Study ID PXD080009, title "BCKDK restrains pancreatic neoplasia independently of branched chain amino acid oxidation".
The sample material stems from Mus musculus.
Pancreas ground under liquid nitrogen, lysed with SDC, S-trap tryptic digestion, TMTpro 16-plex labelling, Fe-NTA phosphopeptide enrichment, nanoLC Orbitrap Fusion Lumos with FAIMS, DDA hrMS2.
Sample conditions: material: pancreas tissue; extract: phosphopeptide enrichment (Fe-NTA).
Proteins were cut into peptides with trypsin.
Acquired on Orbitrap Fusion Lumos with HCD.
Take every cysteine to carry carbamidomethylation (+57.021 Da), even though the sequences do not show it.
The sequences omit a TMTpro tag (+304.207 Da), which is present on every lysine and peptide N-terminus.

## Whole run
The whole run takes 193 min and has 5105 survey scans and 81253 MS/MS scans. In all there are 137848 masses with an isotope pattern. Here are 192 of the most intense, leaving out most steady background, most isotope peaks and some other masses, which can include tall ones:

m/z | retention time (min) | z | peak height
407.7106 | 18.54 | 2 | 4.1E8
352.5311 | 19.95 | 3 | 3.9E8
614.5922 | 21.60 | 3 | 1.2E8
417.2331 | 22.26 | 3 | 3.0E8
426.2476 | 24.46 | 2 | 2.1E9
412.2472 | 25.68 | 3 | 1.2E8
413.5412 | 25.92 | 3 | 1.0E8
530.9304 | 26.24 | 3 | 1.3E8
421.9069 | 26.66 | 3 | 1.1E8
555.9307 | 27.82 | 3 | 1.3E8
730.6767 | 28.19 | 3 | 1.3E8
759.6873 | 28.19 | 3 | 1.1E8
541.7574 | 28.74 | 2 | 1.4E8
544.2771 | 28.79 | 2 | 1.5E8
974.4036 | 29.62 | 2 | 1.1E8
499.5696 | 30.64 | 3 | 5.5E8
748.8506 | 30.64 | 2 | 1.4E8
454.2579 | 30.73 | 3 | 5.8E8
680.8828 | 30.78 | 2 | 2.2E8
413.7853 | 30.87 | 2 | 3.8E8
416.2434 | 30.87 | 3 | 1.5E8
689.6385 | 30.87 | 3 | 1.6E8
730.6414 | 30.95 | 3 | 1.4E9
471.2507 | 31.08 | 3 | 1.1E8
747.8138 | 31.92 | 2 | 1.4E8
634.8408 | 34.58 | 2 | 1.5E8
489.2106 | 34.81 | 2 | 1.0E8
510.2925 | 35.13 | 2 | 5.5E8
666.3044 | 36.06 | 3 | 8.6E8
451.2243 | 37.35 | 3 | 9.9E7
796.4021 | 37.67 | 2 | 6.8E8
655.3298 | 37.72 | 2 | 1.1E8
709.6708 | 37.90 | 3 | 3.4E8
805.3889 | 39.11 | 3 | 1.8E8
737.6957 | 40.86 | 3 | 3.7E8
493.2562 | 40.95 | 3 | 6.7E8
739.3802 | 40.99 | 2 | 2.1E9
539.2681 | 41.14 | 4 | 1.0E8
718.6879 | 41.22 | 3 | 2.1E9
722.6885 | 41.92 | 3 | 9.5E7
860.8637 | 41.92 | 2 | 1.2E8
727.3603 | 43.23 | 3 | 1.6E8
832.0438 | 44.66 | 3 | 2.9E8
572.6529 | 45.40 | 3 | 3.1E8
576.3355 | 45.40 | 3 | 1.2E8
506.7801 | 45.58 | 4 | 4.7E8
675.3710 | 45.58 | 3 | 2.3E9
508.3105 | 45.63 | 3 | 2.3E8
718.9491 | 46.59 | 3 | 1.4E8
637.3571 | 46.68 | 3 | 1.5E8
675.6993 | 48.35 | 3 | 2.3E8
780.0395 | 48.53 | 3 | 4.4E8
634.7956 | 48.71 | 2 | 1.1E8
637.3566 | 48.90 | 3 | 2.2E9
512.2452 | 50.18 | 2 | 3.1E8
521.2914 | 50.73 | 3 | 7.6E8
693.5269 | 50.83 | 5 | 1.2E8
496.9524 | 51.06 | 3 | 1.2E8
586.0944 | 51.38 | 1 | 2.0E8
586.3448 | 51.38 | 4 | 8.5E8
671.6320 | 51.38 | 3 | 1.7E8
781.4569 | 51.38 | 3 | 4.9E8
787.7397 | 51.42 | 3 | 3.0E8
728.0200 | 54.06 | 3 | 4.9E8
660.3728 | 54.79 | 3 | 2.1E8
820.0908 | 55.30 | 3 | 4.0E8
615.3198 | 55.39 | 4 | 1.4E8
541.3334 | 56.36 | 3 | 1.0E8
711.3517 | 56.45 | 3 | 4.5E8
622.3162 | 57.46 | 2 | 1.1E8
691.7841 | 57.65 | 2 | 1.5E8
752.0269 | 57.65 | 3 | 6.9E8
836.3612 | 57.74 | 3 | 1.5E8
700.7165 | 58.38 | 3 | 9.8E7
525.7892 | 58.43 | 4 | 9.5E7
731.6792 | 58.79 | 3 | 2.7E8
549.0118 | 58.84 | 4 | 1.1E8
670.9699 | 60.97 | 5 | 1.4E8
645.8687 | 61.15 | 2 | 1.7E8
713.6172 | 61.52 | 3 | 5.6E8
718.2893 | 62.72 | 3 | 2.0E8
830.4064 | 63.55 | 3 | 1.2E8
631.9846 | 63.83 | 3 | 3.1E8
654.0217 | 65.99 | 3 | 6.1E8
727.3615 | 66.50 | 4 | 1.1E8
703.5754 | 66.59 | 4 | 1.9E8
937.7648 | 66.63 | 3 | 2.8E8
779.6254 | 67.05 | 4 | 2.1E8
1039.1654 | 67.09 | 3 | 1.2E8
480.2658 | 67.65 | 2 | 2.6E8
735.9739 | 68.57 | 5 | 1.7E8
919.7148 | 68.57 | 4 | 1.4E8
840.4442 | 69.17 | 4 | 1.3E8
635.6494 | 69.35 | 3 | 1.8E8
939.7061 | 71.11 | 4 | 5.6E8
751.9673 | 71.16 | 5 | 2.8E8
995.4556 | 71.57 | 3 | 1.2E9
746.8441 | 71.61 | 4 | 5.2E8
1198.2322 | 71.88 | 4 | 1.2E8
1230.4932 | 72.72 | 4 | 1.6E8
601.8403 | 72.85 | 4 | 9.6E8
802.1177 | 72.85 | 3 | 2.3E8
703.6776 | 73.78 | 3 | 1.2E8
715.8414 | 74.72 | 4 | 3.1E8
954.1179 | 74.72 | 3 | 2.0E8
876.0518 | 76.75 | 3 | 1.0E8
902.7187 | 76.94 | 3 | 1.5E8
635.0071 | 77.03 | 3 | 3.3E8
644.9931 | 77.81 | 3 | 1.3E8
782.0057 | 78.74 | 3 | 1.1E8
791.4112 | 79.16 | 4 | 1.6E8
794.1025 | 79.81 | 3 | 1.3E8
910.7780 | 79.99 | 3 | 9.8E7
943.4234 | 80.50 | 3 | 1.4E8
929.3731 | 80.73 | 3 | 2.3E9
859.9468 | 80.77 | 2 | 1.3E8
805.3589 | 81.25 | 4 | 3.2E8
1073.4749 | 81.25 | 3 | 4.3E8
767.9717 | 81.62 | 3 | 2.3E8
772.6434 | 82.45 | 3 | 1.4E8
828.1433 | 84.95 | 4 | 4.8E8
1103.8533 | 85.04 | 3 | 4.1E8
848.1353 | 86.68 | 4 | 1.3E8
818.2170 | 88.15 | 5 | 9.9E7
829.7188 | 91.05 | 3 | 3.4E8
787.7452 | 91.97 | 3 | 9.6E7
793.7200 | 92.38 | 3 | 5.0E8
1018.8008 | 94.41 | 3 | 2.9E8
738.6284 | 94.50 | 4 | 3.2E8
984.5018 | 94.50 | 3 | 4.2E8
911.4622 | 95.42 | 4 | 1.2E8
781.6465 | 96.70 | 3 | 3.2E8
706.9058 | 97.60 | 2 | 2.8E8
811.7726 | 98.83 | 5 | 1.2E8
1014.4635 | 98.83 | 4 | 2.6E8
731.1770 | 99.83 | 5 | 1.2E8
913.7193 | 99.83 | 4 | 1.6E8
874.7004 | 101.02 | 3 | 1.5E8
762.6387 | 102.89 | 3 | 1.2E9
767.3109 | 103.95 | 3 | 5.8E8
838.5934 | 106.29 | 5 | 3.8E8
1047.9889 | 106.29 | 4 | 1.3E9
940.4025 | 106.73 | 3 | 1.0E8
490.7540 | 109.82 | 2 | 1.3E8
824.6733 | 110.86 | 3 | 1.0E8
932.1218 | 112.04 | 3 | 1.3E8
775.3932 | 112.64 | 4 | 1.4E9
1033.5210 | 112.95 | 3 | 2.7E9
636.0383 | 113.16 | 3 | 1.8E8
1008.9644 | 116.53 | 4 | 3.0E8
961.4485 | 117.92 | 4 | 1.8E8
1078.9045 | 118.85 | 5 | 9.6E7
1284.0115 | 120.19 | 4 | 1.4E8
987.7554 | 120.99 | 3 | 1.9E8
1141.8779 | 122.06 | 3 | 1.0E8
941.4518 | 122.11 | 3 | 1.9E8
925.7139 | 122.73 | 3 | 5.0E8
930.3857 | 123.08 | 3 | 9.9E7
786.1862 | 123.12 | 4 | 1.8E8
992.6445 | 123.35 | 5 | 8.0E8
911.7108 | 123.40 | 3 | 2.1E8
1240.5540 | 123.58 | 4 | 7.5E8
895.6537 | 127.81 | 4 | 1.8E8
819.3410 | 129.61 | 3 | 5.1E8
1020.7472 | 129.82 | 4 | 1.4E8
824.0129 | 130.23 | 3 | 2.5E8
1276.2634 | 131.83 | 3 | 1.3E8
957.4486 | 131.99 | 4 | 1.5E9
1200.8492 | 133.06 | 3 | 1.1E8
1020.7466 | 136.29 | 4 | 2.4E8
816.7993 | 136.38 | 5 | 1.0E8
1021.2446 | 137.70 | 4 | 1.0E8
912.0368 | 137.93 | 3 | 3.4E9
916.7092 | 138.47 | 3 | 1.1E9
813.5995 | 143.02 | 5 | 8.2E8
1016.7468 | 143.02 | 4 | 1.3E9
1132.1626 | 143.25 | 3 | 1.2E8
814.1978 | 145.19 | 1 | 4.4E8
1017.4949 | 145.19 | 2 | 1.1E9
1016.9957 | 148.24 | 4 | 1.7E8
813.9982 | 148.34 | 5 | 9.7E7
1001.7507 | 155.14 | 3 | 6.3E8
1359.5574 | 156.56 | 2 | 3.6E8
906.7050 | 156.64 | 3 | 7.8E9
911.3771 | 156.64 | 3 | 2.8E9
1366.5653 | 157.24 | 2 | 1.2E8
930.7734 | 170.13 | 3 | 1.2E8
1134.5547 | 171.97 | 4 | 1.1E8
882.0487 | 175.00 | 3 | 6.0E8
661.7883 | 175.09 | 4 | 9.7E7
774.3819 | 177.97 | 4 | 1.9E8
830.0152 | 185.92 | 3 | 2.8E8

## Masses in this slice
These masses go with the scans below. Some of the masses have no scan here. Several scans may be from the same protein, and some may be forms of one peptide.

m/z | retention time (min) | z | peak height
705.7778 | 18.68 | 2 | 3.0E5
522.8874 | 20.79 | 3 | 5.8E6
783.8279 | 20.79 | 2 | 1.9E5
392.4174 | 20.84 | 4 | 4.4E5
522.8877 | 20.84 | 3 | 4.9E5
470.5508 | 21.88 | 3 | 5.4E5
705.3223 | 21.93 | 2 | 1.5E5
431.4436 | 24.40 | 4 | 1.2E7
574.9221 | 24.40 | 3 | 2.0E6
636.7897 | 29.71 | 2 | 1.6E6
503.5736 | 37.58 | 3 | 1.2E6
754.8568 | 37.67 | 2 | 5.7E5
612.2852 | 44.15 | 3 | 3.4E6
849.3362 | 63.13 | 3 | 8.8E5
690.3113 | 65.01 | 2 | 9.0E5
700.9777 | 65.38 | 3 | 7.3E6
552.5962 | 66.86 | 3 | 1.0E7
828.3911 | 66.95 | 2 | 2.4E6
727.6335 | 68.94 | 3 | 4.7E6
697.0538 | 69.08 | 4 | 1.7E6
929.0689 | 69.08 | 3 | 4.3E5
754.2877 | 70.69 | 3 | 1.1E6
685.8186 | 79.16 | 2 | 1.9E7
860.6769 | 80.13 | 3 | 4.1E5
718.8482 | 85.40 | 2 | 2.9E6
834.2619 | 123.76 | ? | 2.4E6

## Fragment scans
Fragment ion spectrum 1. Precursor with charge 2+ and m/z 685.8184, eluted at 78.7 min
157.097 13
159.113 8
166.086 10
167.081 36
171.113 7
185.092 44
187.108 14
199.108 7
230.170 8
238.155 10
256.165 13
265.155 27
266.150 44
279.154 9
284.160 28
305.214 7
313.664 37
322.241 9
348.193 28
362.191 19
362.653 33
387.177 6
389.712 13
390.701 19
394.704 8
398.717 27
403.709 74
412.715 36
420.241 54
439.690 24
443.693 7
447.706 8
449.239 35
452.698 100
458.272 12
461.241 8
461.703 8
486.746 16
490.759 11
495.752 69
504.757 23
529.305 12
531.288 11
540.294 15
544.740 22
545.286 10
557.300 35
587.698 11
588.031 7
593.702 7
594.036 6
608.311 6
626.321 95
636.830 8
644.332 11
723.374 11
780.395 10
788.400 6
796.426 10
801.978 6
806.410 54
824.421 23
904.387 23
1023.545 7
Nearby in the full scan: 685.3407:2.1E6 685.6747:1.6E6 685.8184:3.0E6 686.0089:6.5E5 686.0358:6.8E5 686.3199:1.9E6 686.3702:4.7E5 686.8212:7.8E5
Ions assigned: 166.086 is y1 +F, 265.155 is y2 +V, 449.239 is y4 +PS, 420.241 is b1 +D, 557.300 is b2 +H, 461.703 is b5^2 +S(+79.97)PT, 626.321 is b3-H3PO4, 723.374 is b4-H3PO4, 362.191 is b4-H3PO4^2, 824.421 is b5-H3PO4, 904.387 is b5-H2O, 412.715 is b5-H3PO4^2, 452.698 is b5-H2O^2, 461.241 is b6-H3PO4^2, 504.757 is b7-H3PO4^2, 544.740 is b7-H2O^2, 529.305 is a2, 636.830 is parent-H3PO4^2, 266.150 is internal PSV-H2O, 284.160 is internal PSV, 305.214 is tag ion
Leading candidate: DHS(+79.97)PTPSVF (high)

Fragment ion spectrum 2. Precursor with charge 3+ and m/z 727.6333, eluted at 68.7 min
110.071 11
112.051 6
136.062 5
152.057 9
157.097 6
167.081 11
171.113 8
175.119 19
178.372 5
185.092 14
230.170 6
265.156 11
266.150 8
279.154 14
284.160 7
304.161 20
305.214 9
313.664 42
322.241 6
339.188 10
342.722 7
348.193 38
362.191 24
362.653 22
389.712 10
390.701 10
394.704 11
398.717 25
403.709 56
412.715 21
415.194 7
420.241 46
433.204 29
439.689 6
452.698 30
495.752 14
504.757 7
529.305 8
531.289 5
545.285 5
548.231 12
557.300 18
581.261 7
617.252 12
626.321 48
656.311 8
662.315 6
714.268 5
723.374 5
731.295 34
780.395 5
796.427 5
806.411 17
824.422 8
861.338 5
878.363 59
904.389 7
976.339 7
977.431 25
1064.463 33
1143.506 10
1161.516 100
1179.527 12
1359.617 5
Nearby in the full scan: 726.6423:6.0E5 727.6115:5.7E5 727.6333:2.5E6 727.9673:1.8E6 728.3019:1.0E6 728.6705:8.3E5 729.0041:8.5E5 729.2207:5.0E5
Against scan 1, the neutral mass is about 810.26 Da heavier. The peaks in common include scan 1's b1 and b2. Moved by the same mass: that scan's y1 to 976.339 (y7 here).
Ions assigned: 175.119 is y1 +R, 304.161 is y2 +E, 433.204 is y3 +E, 548.231 is y4 +D, 976.339 is y7 +FNS(+79.97), 420.241 is b1 +D, 557.300 is b2 +H, 279.154 is b2^2, 362.653 is b3^2 +S(+79.97), 415.194 is y3-H2O, 617.252 is y5-H3PO4, 731.295 is y6-H3PO4, 878.363 is y7-H3PO4, 439.689 is y7-H3PO4^2, 977.431 is y8-H3PO4, 1064.463 is y9-H3PO4, 1161.516 is y10-H3PO4, 581.261 is y10-H3PO4^2, 1359.617 is y12-H3PO4, 626.321 is b3-H3PO4, 313.664 is b3-H3PO4^2, 723.374 is b4-H3PO4, 362.191 is b4-H3PO4^2, 824.422 is b5-H3PO4, 904.389 is b5-H2O, 412.715 is b5-H3PO4^2, 452.698 is b5-H2O^2, 504.757 is b7-H3PO4^2, 529.305 is a2, 157.097 is internal PS-CO, 167.081 is internal PS-H2O, 185.092 is internal PS, 266.150 is internal PSV-H2O, 284.160 is internal PSV, 110.071 is immonium H, 305.214 is tag ion
Leading candidate: DHS(+79.97)PTPSVFNS(+79.97)DEER (high)

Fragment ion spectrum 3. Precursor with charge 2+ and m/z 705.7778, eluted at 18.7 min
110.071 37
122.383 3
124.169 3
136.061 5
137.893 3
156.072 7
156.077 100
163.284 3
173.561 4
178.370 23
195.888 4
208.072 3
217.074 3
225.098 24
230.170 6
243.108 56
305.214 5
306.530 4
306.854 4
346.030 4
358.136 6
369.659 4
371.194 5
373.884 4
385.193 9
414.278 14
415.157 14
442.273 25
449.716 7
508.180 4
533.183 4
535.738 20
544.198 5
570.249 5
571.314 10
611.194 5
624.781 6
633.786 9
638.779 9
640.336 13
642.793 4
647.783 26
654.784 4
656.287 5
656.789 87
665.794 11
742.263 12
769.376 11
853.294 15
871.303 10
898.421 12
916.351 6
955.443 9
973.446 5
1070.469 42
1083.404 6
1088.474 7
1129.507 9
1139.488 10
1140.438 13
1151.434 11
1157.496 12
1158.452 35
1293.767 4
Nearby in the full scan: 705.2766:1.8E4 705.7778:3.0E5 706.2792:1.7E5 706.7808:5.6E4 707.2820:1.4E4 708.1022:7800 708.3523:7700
Ions assigned: 156.077 is y1 +H, 243.108 is y2 +S, 358.136 is y3 +D, 415.157 is y4 +G, 544.198 is y5 +E, 442.273 is b1 +H, 571.314 is b2 +E, 225.098 is y2-H2O, 742.263 is y7-H3PO4, 871.303 is y8-H3PO4, 640.336 is b3-H3PO4, 769.376 is b4-H3PO4, 385.193 is b4-H3PO4^2, 898.421 is b5-H3PO4, 449.716 is b5-H3PO4^2, 955.443 is b6-H3PO4, 1070.469 is b7-H3PO4, 535.738 is b7-H3PO4^2, 1157.496 is b8-H3PO4, 414.278 is a1, 656.789 is parent-H3PO4^2, 110.071 is immonium H, 305.214 is tag ion
Leading candidate: HES(+79.97)EEGDSH (high)

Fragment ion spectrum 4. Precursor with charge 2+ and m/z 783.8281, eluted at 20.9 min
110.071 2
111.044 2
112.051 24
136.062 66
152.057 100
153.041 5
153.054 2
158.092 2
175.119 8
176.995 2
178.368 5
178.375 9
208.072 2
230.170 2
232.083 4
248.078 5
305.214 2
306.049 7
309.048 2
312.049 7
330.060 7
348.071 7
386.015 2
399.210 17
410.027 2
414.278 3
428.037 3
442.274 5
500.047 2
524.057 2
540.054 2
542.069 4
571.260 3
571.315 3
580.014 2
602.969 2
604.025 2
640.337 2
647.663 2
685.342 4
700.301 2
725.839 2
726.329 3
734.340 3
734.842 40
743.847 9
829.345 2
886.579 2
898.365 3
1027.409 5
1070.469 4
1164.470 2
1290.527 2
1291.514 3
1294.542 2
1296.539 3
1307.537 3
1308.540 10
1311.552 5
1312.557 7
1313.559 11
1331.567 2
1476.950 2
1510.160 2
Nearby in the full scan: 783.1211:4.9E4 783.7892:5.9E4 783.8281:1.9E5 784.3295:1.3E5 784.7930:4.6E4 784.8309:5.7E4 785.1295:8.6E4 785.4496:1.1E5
Against scan 3, the neutral mass is about 156.10 Da heavier. Recurring here: that scan's b1 and b2. Moved by the same mass: that scan's y2 to 399.210 (y3 here), y4 to 571.260 (y5 here), y5 to 700.301 (y6 here).
Ions assigned: 175.119 is y1 +R, 399.210 is y3 +SH, 571.260 is y5 +GD, 700.301 is y6 +E, 829.345 is y7 +E, 442.274 is b1 +H, 571.315 is b2 +E, 158.092 is y1-NH3, 898.365 is y8-H3PO4, 1027.409 is y9-H3PO4, 640.337 is b3-H3PO4, 1070.469 is b7-H3PO4, 414.278 is a1, 734.842 is parent-H3PO4^2, 110.071 is immonium H, 305.214 is tag ion
Leading candidate: HES(+79.97)EEGDSHR (high)

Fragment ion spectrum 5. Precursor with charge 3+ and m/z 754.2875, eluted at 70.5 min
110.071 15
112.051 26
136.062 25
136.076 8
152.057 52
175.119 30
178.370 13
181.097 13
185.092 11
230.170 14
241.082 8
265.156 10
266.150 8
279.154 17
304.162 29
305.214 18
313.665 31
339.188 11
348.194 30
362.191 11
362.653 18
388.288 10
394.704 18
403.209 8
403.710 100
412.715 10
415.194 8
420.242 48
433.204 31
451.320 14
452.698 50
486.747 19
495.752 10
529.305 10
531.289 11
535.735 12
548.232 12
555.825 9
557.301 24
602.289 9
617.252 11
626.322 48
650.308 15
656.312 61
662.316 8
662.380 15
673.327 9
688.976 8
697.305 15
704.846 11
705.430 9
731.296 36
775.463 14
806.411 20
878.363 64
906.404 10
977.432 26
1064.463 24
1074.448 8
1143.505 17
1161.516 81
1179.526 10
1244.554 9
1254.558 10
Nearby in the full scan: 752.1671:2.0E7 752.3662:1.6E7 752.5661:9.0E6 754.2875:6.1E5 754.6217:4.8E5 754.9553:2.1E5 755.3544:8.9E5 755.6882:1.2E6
Compared with scan 2, this peptide measures about 79.96 Da heavier. Shared peaks include that scan's b1, b2, b2^2, b3^2, y1, y2, y3 and y4.
Ions assigned: 175.119 is y1 +R, 304.162 is y2 +E, 433.204 is y3 +E, 548.232 is y4 +D, 420.242 is b1 +D, 557.301 is b2 +H, 279.154 is b2^2, 362.653 is b3^2 +S(+79.97), 415.194 is y3-H2O, 617.252 is y5-H3PO4, 731.296 is y6-H3PO4, 878.363 is y7-H3PO4, 977.432 is y8-H3PO4, 1064.463 is y9-H3PO4, 1161.516 is y10-H3PO4, 626.322 is b3-H3PO4, 313.665 is b3-H3PO4^2, 362.191 is b4-H3PO4^2, 452.698 is b5-H3PO4^2, 529.305 is a2, 185.092 is internal PS, 110.071 is immonium H, 305.214 is tag ion
Leading candidate: DHS(+79.97)PT(+79.97)PSVFNS(+79.97)DEER (high)

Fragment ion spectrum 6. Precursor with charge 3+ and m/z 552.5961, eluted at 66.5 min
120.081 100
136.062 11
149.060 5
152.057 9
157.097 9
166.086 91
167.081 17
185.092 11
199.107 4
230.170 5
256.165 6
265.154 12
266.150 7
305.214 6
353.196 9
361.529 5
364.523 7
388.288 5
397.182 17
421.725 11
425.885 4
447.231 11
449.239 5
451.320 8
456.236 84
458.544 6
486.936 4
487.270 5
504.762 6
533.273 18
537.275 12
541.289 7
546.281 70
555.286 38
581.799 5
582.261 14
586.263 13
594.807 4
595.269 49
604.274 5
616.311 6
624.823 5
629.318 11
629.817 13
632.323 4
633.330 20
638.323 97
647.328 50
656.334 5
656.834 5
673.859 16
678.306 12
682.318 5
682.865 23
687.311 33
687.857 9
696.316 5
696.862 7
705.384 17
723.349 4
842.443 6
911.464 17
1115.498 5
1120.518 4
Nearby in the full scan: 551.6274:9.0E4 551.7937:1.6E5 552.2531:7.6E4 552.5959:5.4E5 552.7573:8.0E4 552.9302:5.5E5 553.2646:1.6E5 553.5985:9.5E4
Compared with scan 1, this peptide measures about 285.14 Da heavier. The peaks in common include that scan's y1, y2 and y4. Moved by the same mass, divided by the ion's charge: that scan's b1 to 705.384 (b3 here), b2 to 842.443 (b4 here), b5^2 to 604.274 (b7^2 here).
Ions assigned: 166.086 is y1 +F, 265.154 is y2 +V, 449.239 is y4 +PS, 705.384 is b3 +ERD, 353.196 is b3^2, 842.443 is b4 +H, 421.725 is b4^2, 604.274 is b7^2 +S(+79.97)PT, 696.316 is b9^2 +PS, 911.464 is b5-H3PO4, 456.236 is b5-H3PO4^2, 504.762 is b6-H3PO4^2, 555.286 is b7-H3PO4^2, 595.269 is b7-H2O^2, 687.311 is b9-H2O^2, 696.862 is b10-H3PO4^2, 157.097 is internal PS-CO, 167.081 is internal PS-H2O, 185.092 is internal PS, 199.107 is internal PT, 120.081 is immonium F, 305.214 is tag ion
Leading candidate: ERDHS(+79.97)PTPSVF (fairly high)

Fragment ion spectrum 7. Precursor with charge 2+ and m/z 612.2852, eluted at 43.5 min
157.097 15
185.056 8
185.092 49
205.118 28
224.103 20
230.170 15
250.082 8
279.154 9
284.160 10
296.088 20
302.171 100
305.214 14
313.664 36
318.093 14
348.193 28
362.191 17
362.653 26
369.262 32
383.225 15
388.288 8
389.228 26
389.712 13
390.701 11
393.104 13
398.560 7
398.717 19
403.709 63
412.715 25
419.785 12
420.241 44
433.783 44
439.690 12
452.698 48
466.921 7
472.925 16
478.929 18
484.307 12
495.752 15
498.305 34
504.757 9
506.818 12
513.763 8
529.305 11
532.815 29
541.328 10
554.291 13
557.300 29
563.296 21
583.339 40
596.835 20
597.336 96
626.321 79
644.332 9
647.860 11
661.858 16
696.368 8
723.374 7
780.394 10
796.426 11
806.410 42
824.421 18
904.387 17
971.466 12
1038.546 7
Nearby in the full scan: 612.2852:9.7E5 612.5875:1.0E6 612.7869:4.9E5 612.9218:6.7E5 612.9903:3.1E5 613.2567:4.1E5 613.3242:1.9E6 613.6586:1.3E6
Compared with scan 1, the neutral mass is about 147.07 Da lighter. Shared peaks include scan 1's b1 and b2. Shifted by that mass: that scan's y4 to 302.171 (y3 here).
Ions assigned: 205.118 is y2 +SV, 302.171 is y3 +P, 420.241 is b1 +D, 557.300 is b2 +H, 284.160 is y3-H2O, 626.321 is b3-H3PO4, 723.374 is b4-H3PO4, 362.191 is b4-H3PO4^2, 824.421 is b5-H3PO4, 904.387 is b5-H2O, 412.715 is b5-H3PO4^2, 452.698 is b5-H2O^2, 504.757 is b7-H3PO4^2, 529.305 is a2, 563.296 is parent-H3PO4^2, 305.214 is tag ion
Leading candidate: DHS(+79.97)PTPSV (high)

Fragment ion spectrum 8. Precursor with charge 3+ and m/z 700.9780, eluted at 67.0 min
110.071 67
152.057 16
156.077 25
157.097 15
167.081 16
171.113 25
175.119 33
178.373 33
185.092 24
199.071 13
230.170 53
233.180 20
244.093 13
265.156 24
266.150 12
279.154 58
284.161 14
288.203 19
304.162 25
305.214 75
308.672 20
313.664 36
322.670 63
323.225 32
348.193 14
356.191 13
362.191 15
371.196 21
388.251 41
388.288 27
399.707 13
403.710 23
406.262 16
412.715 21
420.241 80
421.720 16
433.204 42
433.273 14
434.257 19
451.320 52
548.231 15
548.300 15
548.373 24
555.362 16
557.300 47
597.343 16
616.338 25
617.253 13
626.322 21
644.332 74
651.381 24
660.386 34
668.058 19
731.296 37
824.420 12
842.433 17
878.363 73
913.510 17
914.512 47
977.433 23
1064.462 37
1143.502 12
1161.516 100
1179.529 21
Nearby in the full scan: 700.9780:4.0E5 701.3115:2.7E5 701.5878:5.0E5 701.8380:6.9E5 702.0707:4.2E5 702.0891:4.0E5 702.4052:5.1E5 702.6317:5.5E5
Compared with scan 2, the neutral mass is about 79.97 Da lighter. The peaks in common include scan 2's b1, b2, b2^2, y1, y2, y3 and y4. Moved by the same mass, divided by the ion's charge: scan 2's b3^2 to 322.670.
Ions assigned: 175.119 is y1 +R, 304.162 is y2 +E, 433.204 is y3 +E, 548.231 is y4 +D, 420.241 is b1 +D, 557.300 is b2 +H, 279.154 is b2^2, 644.332 is b3 +S, 322.670 is b3^2, 371.196 is b4^2 +P, 842.433 is b5 +T, 421.720 is b5^2, 617.253 is y5-H3PO4, 731.296 is y6-H3PO4, 878.363 is y7-H3PO4, 977.433 is y8-H3PO4, 1064.462 is y9-H3PO4, 1161.516 is y10-H3PO4, 626.322 is b3-H2O, 313.664 is b3-H2O^2, 362.191 is b4-H2O^2, 824.420 is b5-H2O, 412.715 is b5-H2O^2, 616.338 is a3, 157.097 is internal SP-CO, 167.081 is internal SP-H2O, 185.092 is internal SP, 266.150 is internal PSV-H2O, 284.161 is internal PSV, 110.071 is immonium H, 305.214 is tag ion
Leading candidate: DHSPTPSVFNS(+79.97)DEER (high)

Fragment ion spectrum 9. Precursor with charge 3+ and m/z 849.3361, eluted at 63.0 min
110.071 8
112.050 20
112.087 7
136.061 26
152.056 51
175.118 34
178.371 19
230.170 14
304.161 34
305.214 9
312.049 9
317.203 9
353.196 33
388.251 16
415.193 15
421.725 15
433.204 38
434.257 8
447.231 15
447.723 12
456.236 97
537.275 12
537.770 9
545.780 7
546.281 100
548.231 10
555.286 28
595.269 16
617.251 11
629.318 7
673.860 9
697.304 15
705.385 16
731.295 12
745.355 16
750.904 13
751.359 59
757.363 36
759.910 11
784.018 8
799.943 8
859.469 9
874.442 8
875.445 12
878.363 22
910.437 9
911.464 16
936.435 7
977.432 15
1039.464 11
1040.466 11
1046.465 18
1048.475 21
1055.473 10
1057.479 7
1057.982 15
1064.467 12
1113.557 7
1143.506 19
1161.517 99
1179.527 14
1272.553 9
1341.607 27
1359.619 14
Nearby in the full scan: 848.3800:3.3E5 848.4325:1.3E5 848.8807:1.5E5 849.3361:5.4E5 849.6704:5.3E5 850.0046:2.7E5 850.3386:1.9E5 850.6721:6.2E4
Relative to scan 5, this peptide measures about 285.15 Da heavier. Shared peaks include that scan's y1, y2, y3 and y4. Shifted by that mass, divided by the ion's charge: scan 5's b1 to 705.385 (b3 here), b2^2 to 421.725 (b4^2 here).
Ions assigned: 175.118 is y1 +R, 304.161 is y2 +E, 433.204 is y3 +E, 548.231 is y4 +D, 434.257 is b1 +E, 705.385 is b3 +RD, 353.196 is b3^2, 421.725 is b4^2 +H, 415.193 is y3-H2O, 617.251 is y5-H3PO4, 731.295 is y6-H3PO4, 878.363 is y7-H3PO4, 977.432 is y8-H3PO4, 1064.467 is y9-H3PO4, 1161.517 is y10-H3PO4, 911.464 is b5-H3PO4, 456.236 is b5-H3PO4^2, 595.269 is b7-H3PO4^2, 110.071 is immonium H, 112.087 is immonium R-NH3, 305.214 is tag ion
Leading candidate: ERDHS(+79.97)PT(+79.97)PSVFNS(+79.97)DEER (high)

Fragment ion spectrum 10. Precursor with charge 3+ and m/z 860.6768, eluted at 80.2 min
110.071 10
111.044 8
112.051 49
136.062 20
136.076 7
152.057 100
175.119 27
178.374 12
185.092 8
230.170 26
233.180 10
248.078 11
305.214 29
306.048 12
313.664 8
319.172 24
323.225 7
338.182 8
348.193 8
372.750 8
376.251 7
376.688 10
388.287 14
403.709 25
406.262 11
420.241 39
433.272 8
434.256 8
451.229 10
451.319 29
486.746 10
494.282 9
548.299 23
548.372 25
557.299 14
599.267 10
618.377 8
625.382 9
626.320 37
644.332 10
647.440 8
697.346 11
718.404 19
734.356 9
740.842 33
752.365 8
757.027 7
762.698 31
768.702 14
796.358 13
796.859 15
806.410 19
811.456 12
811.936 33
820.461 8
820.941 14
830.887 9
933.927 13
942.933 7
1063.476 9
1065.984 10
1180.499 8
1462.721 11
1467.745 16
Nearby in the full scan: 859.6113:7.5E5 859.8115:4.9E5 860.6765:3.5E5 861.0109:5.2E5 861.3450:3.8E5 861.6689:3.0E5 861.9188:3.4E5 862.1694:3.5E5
Compared with scan 5, the neutral mass is about 319.17 Da heavier. Recurring here: scan 5's b1, b2 and y1. Moved by the same mass: that scan's y3 to 752.365 (y5 here).
Ions assigned: 175.119 is y1 +R, 338.182 is y2 +Y, 494.282 is y3 +R, 752.365 is y5 +EE, 376.688 is y5^2, 420.241 is b1 +D, 557.299 is b2 +H, 734.356 is y5-H2O, 599.267 is y9-H3PO4^2, 740.842 is y12-H3PO4^2, 626.320 is b3-H3PO4, 313.664 is b3-H3PO4^2, 110.071 is immonium H, 136.076 is immonium Y, 305.214 is tag ion
Leading candidate: DHS(+79.97)PT(+79.97)PSVFNS(+79.97)DEERYR (medium) / DHS(+79.97)PT(+79.97)PS(+79.97)VFNSDEERYR (very low)

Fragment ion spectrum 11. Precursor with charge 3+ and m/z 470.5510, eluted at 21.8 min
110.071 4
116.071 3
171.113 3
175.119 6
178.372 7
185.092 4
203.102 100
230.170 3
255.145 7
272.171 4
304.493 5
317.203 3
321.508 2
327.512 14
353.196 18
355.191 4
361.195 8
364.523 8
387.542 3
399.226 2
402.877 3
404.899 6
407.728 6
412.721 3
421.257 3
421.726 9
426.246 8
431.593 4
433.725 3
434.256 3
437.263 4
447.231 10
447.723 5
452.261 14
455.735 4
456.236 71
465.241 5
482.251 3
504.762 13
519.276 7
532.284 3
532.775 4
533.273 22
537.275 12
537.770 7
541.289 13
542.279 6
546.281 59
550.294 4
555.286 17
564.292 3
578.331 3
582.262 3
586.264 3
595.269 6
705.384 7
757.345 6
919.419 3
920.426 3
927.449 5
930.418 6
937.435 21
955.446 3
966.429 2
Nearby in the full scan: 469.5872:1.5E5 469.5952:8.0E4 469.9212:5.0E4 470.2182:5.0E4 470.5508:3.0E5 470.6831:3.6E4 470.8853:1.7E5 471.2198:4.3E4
Relative to scan 6, the neutral mass is about 246.14 Da lighter. The peaks in common include that scan's b3, b3^2 and b4^2. Moved by the same mass: scan 6's y4 to 203.102 (y2 here).
Ions assigned: 203.102 is y2 +PS, 434.256 is b1 +E, 705.384 is b3 +RD, 353.196 is b3^2, 421.726 is b4^2 +H, 185.092 is y2-H2O, 412.721 is b4-H2O^2, 456.236 is b5-H3PO4^2, 504.762 is b6-H3PO4^2, 555.286 is b7-H3PO4^2, 595.269 is b7-H2O^2, 110.071 is immonium H
Leading candidate: ERDHS(+79.97)PTPS (fairly high)

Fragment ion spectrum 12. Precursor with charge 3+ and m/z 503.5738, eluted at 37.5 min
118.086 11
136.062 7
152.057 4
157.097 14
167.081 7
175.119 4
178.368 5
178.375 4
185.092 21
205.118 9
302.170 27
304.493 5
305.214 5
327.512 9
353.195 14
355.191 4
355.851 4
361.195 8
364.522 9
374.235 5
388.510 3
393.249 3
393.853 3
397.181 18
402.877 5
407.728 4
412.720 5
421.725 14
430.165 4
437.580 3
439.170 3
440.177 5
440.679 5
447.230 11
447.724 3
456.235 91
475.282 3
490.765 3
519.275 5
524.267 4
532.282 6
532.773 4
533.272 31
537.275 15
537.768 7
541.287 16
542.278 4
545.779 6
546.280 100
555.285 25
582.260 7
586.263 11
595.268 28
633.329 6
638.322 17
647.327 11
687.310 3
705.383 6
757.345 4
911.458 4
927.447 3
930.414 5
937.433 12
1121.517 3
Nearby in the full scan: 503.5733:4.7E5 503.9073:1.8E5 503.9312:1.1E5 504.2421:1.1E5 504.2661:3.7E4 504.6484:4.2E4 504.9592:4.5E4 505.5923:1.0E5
Relative to scan 11, this peptide measures about 99.07 Da heavier. Shared peaks include scan 11's b3, b3^2 and b4^2. Moved by the same mass: that scan's y2 to 302.170 (y3 here).
Ions assigned: 118.086 is y1 +V, 205.118 is y2 +S, 302.170 is y3 +P, 705.383 is b3 +ERD, 353.195 is b3^2, 421.725 is b4^2 +H, 412.720 is b4-H2O^2, 911.458 is b5-H3PO4, 456.235 is b5-H3PO4^2, 555.285 is b7-H3PO4^2, 595.268 is b7-H2O^2, 647.327 is b9-H3PO4^2, 687.310 is b9-H2O^2, 305.214 is tag ion
Leading candidate: ERDHS(+79.97)PTPSV (high)

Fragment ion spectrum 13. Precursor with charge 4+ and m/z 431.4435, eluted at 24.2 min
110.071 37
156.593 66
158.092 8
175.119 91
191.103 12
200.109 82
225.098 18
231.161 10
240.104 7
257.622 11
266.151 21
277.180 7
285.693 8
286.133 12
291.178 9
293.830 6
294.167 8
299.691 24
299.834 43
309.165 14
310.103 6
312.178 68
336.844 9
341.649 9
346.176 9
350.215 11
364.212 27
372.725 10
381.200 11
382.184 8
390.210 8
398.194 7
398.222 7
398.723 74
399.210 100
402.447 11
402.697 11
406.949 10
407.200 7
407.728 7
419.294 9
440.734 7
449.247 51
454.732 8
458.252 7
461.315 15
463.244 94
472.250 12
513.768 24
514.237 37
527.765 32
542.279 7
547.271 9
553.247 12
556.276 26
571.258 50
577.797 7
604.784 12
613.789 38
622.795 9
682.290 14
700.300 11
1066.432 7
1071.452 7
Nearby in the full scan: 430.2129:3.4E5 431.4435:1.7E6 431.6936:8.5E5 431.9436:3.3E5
Relative to scan 4, this peptide measures about 156.10 Da heavier. The peaks in common include that scan's y1, y3, y5 and y6.
Ions assigned: 175.119 is y1 +R, 312.178 is y2 +H, 156.593 is y2^2, 399.210 is y3 +S, 200.109 is y3^2, 514.237 is y4 +D, 257.622 is y4^2, 571.258 is y5 +G, 286.133 is y5^2, 700.300 is y6 +E, 461.315 is b1 +R, 231.161 is b1^2, 299.691 is b2^2 +H, 364.212 is b3^2 +E, 158.092 is y1-NH3, 294.167 is y2-H2O, 381.200 is y3-H2O, 382.184 is y3-NH3, 191.103 is y3-H2O^2, 553.247 is y5-H2O, 682.290 is y6-H2O, 341.649 is y6-H2O^2, 291.178 is b2-NH3^2, 398.723 is b4-H3PO4^2, 463.244 is b5-H3PO4^2, 527.765 is b6-H3PO4^2, 556.276 is b7-H3PO4^2, 613.789 is b8-H3PO4^2, 406.949 is parent-H3PO4^4, 225.098 is internal SH, 110.071 is immonium H, 407.200 is parent-H3PO4^4+i
Leading candidate: RHES(+79.97)EEGDSHR (high)

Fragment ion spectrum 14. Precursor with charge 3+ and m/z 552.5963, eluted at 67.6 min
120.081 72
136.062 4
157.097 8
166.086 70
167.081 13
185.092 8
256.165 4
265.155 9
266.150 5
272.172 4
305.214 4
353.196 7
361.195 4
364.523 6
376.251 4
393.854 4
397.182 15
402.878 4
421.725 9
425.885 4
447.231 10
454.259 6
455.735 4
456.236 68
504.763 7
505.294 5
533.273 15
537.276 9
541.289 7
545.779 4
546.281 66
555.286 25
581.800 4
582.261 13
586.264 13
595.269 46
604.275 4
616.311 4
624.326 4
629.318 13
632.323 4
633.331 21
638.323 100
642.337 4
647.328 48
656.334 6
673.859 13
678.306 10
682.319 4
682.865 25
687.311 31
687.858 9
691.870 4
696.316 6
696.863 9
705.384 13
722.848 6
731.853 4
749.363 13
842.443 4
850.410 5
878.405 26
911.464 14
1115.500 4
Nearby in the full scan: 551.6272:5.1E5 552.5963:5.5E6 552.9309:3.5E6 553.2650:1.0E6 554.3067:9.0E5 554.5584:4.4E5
Same precursor as scan 6. Recurring here: that scan's b3, b3^2, b4, b4^2, b7^2, b9^2, y1 and y2.
Ions assigned: 166.086 is y1 +F, 265.155 is y2 +V, 705.384 is b3 +ERD, 353.196 is b3^2, 842.443 is b4 +H, 421.725 is b4^2, 604.275 is b7^2 +S(+79.97)PT, 696.316 is b9^2 +PS, 911.464 is b5-H3PO4, 456.236 is b5-H3PO4^2, 504.763 is b6-H3PO4^2, 555.286 is b7-H3PO4^2, 595.269 is b7-H2O^2, 687.311 is b9-H2O^2, 696.863 is b10-H3PO4^2, 157.097 is internal PS-CO, 167.081 is internal PS-H2O, 185.092 is internal PS, 120.081 is immonium F, 305.214 is tag ion
Leading candidate: ERDHS(+79.97)PTPSVF (fairly high)

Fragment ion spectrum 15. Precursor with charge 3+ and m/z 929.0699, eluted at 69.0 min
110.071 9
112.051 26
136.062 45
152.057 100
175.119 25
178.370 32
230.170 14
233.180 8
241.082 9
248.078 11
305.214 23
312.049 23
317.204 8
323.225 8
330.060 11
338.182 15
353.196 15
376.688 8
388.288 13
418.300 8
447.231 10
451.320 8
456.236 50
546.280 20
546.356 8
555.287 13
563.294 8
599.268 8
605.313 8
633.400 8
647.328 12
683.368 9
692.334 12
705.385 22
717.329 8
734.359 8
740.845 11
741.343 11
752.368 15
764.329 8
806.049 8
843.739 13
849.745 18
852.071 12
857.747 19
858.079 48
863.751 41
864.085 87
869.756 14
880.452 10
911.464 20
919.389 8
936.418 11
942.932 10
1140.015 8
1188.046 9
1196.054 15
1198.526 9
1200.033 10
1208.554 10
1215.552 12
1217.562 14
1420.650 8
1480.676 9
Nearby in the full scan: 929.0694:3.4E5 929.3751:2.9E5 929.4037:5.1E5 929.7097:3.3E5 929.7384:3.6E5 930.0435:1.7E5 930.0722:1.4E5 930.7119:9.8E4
Compared with scan 9, the neutral mass is about 239.20 Da heavier. Shared peaks include that scan's b3, b3^2 and y1.
Ions assigned: 175.119 is y1 +R, 338.182 is y2 +Y, 752.368 is y5 +EER, 376.688 is y5^2, 705.385 is b3 +ERD, 353.196 is b3^2, 605.313 is y4-H2O, 734.359 is y5-H2O, 936.418 is y7-H3PO4, 599.268 is y9-H3PO4^2, 1480.676 is y12-H3PO4, 740.845 is y12-H3PO4^2, 911.464 is b5-H3PO4, 456.236 is b5-H3PO4^2, 555.287 is b7-H3PO4^2, 647.328 is b9-H3PO4^2, 110.071 is immonium H, 305.214 is tag ion, 741.343 is y12-H3PO4^2+i
Leading candidate: ERDHS(+79.97)PTPSVFNS(+79.97)DEERYR (fairly high) / ERDHS(+79.97)PTPS(+79.97)VFNSDEERYR (very low)

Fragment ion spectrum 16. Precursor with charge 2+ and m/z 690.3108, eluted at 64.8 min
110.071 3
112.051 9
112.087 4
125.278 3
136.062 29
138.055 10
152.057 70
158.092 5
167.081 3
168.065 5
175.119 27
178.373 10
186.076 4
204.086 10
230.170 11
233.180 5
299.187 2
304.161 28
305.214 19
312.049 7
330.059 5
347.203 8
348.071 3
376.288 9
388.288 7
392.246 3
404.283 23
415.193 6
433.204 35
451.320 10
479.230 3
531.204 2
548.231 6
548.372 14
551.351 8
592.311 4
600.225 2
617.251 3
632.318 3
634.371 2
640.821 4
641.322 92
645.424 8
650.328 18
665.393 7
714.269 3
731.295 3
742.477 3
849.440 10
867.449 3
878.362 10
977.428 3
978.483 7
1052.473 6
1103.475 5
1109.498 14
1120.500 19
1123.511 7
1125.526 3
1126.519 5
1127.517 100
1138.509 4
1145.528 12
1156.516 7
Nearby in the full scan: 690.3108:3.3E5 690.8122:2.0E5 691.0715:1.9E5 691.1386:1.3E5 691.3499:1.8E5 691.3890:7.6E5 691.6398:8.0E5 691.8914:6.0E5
Relative to scan 8, this peptide measures about 721.31 Da lighter. Recurring here: that scan's y1, y2, y3 and y4.
Ions assigned: 175.119 is y1 +R, 304.161 is y2 +E, 433.204 is y3 +E, 548.231 is y4 +D, 404.283 is b1 +V, 551.351 is b2 +F, 665.393 is b3 +N, 158.092 is y1-NH3, 415.193 is y3-H2O, 531.204 is y4-NH3, 617.251 is y5-H3PO4, 731.295 is y6-H3PO4, 878.362 is y7-H3PO4, 849.440 is b5-H3PO4, 978.483 is b6-H3PO4, 376.288 is a1, 641.322 is parent-H3PO4^2, 112.087 is immonium R-NH3, 305.214 is tag ion
Leading candidate: VFNS(+79.97)DEER (high)

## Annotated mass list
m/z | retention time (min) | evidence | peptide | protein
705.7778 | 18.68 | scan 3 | HES(+79.97)EEGDSH | Fip1l1
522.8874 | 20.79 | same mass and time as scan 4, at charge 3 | HES(+79.97)EEGDSHR | Fip1l1
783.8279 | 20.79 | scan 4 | HES(+79.97)EEGDSHR | Fip1l1
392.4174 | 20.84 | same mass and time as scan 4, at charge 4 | HES(+79.97)EEGDSHR | Fip1l1
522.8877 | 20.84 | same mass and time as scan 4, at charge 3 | HES(+79.97)EEGDSHR | Fip1l1
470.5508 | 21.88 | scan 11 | ERDHS(+79.97)PTPS | Fip1l1
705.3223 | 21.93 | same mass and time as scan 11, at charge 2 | ERDHS(+79.97)PTPS | Fip1l1
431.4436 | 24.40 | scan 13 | RHES(+79.97)EEGDSHR | Fip1l1
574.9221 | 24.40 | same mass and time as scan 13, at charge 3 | RHES(+79.97)EEGDSHR | Fip1l1
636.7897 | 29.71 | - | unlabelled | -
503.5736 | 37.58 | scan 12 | ERDHS(+79.97)PTPSV | Fip1l1
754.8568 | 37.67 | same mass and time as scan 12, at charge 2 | ERDHS(+79.97)PTPSV | Fip1l1
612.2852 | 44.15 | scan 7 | DHS(+79.97)PTPSV | Fip1l1
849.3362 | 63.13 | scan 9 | ERDHS(+79.97)PT(+79.97)PSVFNS(+79.97)DEER | Fip1l1
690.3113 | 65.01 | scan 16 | VFNS(+79.97)DEER | Fip1l1
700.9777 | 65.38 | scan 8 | DHSPTPSVFNS(+79.97)DEER | Fip1l1
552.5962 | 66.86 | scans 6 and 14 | ERDHS(+79.97)PTPSVF | Fip1l1
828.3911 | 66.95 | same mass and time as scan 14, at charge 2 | ERDHS(+79.97)PTPSVF | Fip1l1
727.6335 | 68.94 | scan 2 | DHS(+79.97)PTPSVFNS(+79.97)DEER | Fip1l1
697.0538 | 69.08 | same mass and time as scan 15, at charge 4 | ERDHS(+79.97)PTPSVFNS(+79.97)DEERYR (site uncertain) | Fip1l1
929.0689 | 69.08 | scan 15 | ERDHS(+79.97)PTPSVFNS(+79.97)DEERYR (site uncertain) | Fip1l1
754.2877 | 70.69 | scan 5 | DHS(+79.97)PT(+79.97)PSVFNS(+79.97)DEER | Fip1l1
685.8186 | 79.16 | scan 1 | DHS(+79.97)PTPSVF | Fip1l1
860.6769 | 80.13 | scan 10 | DHS(+79.97)PT(+79.97)PSVFNS(+79.97)DEERYR (site uncertain) | Fip1l1
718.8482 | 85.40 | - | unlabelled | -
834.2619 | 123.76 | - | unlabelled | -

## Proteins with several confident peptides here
- Scans 1, 2, 3, 4, 5, 6, 7, 8, 9, 10, 11, 12, 13, 14, 15 and 16: 13 peptides of Pre-mRNA 3'-end-processing factor FIP1 (Fip1l1, Q9D824). These scans cover residues 475-493 and 538-548 of its 581 residues.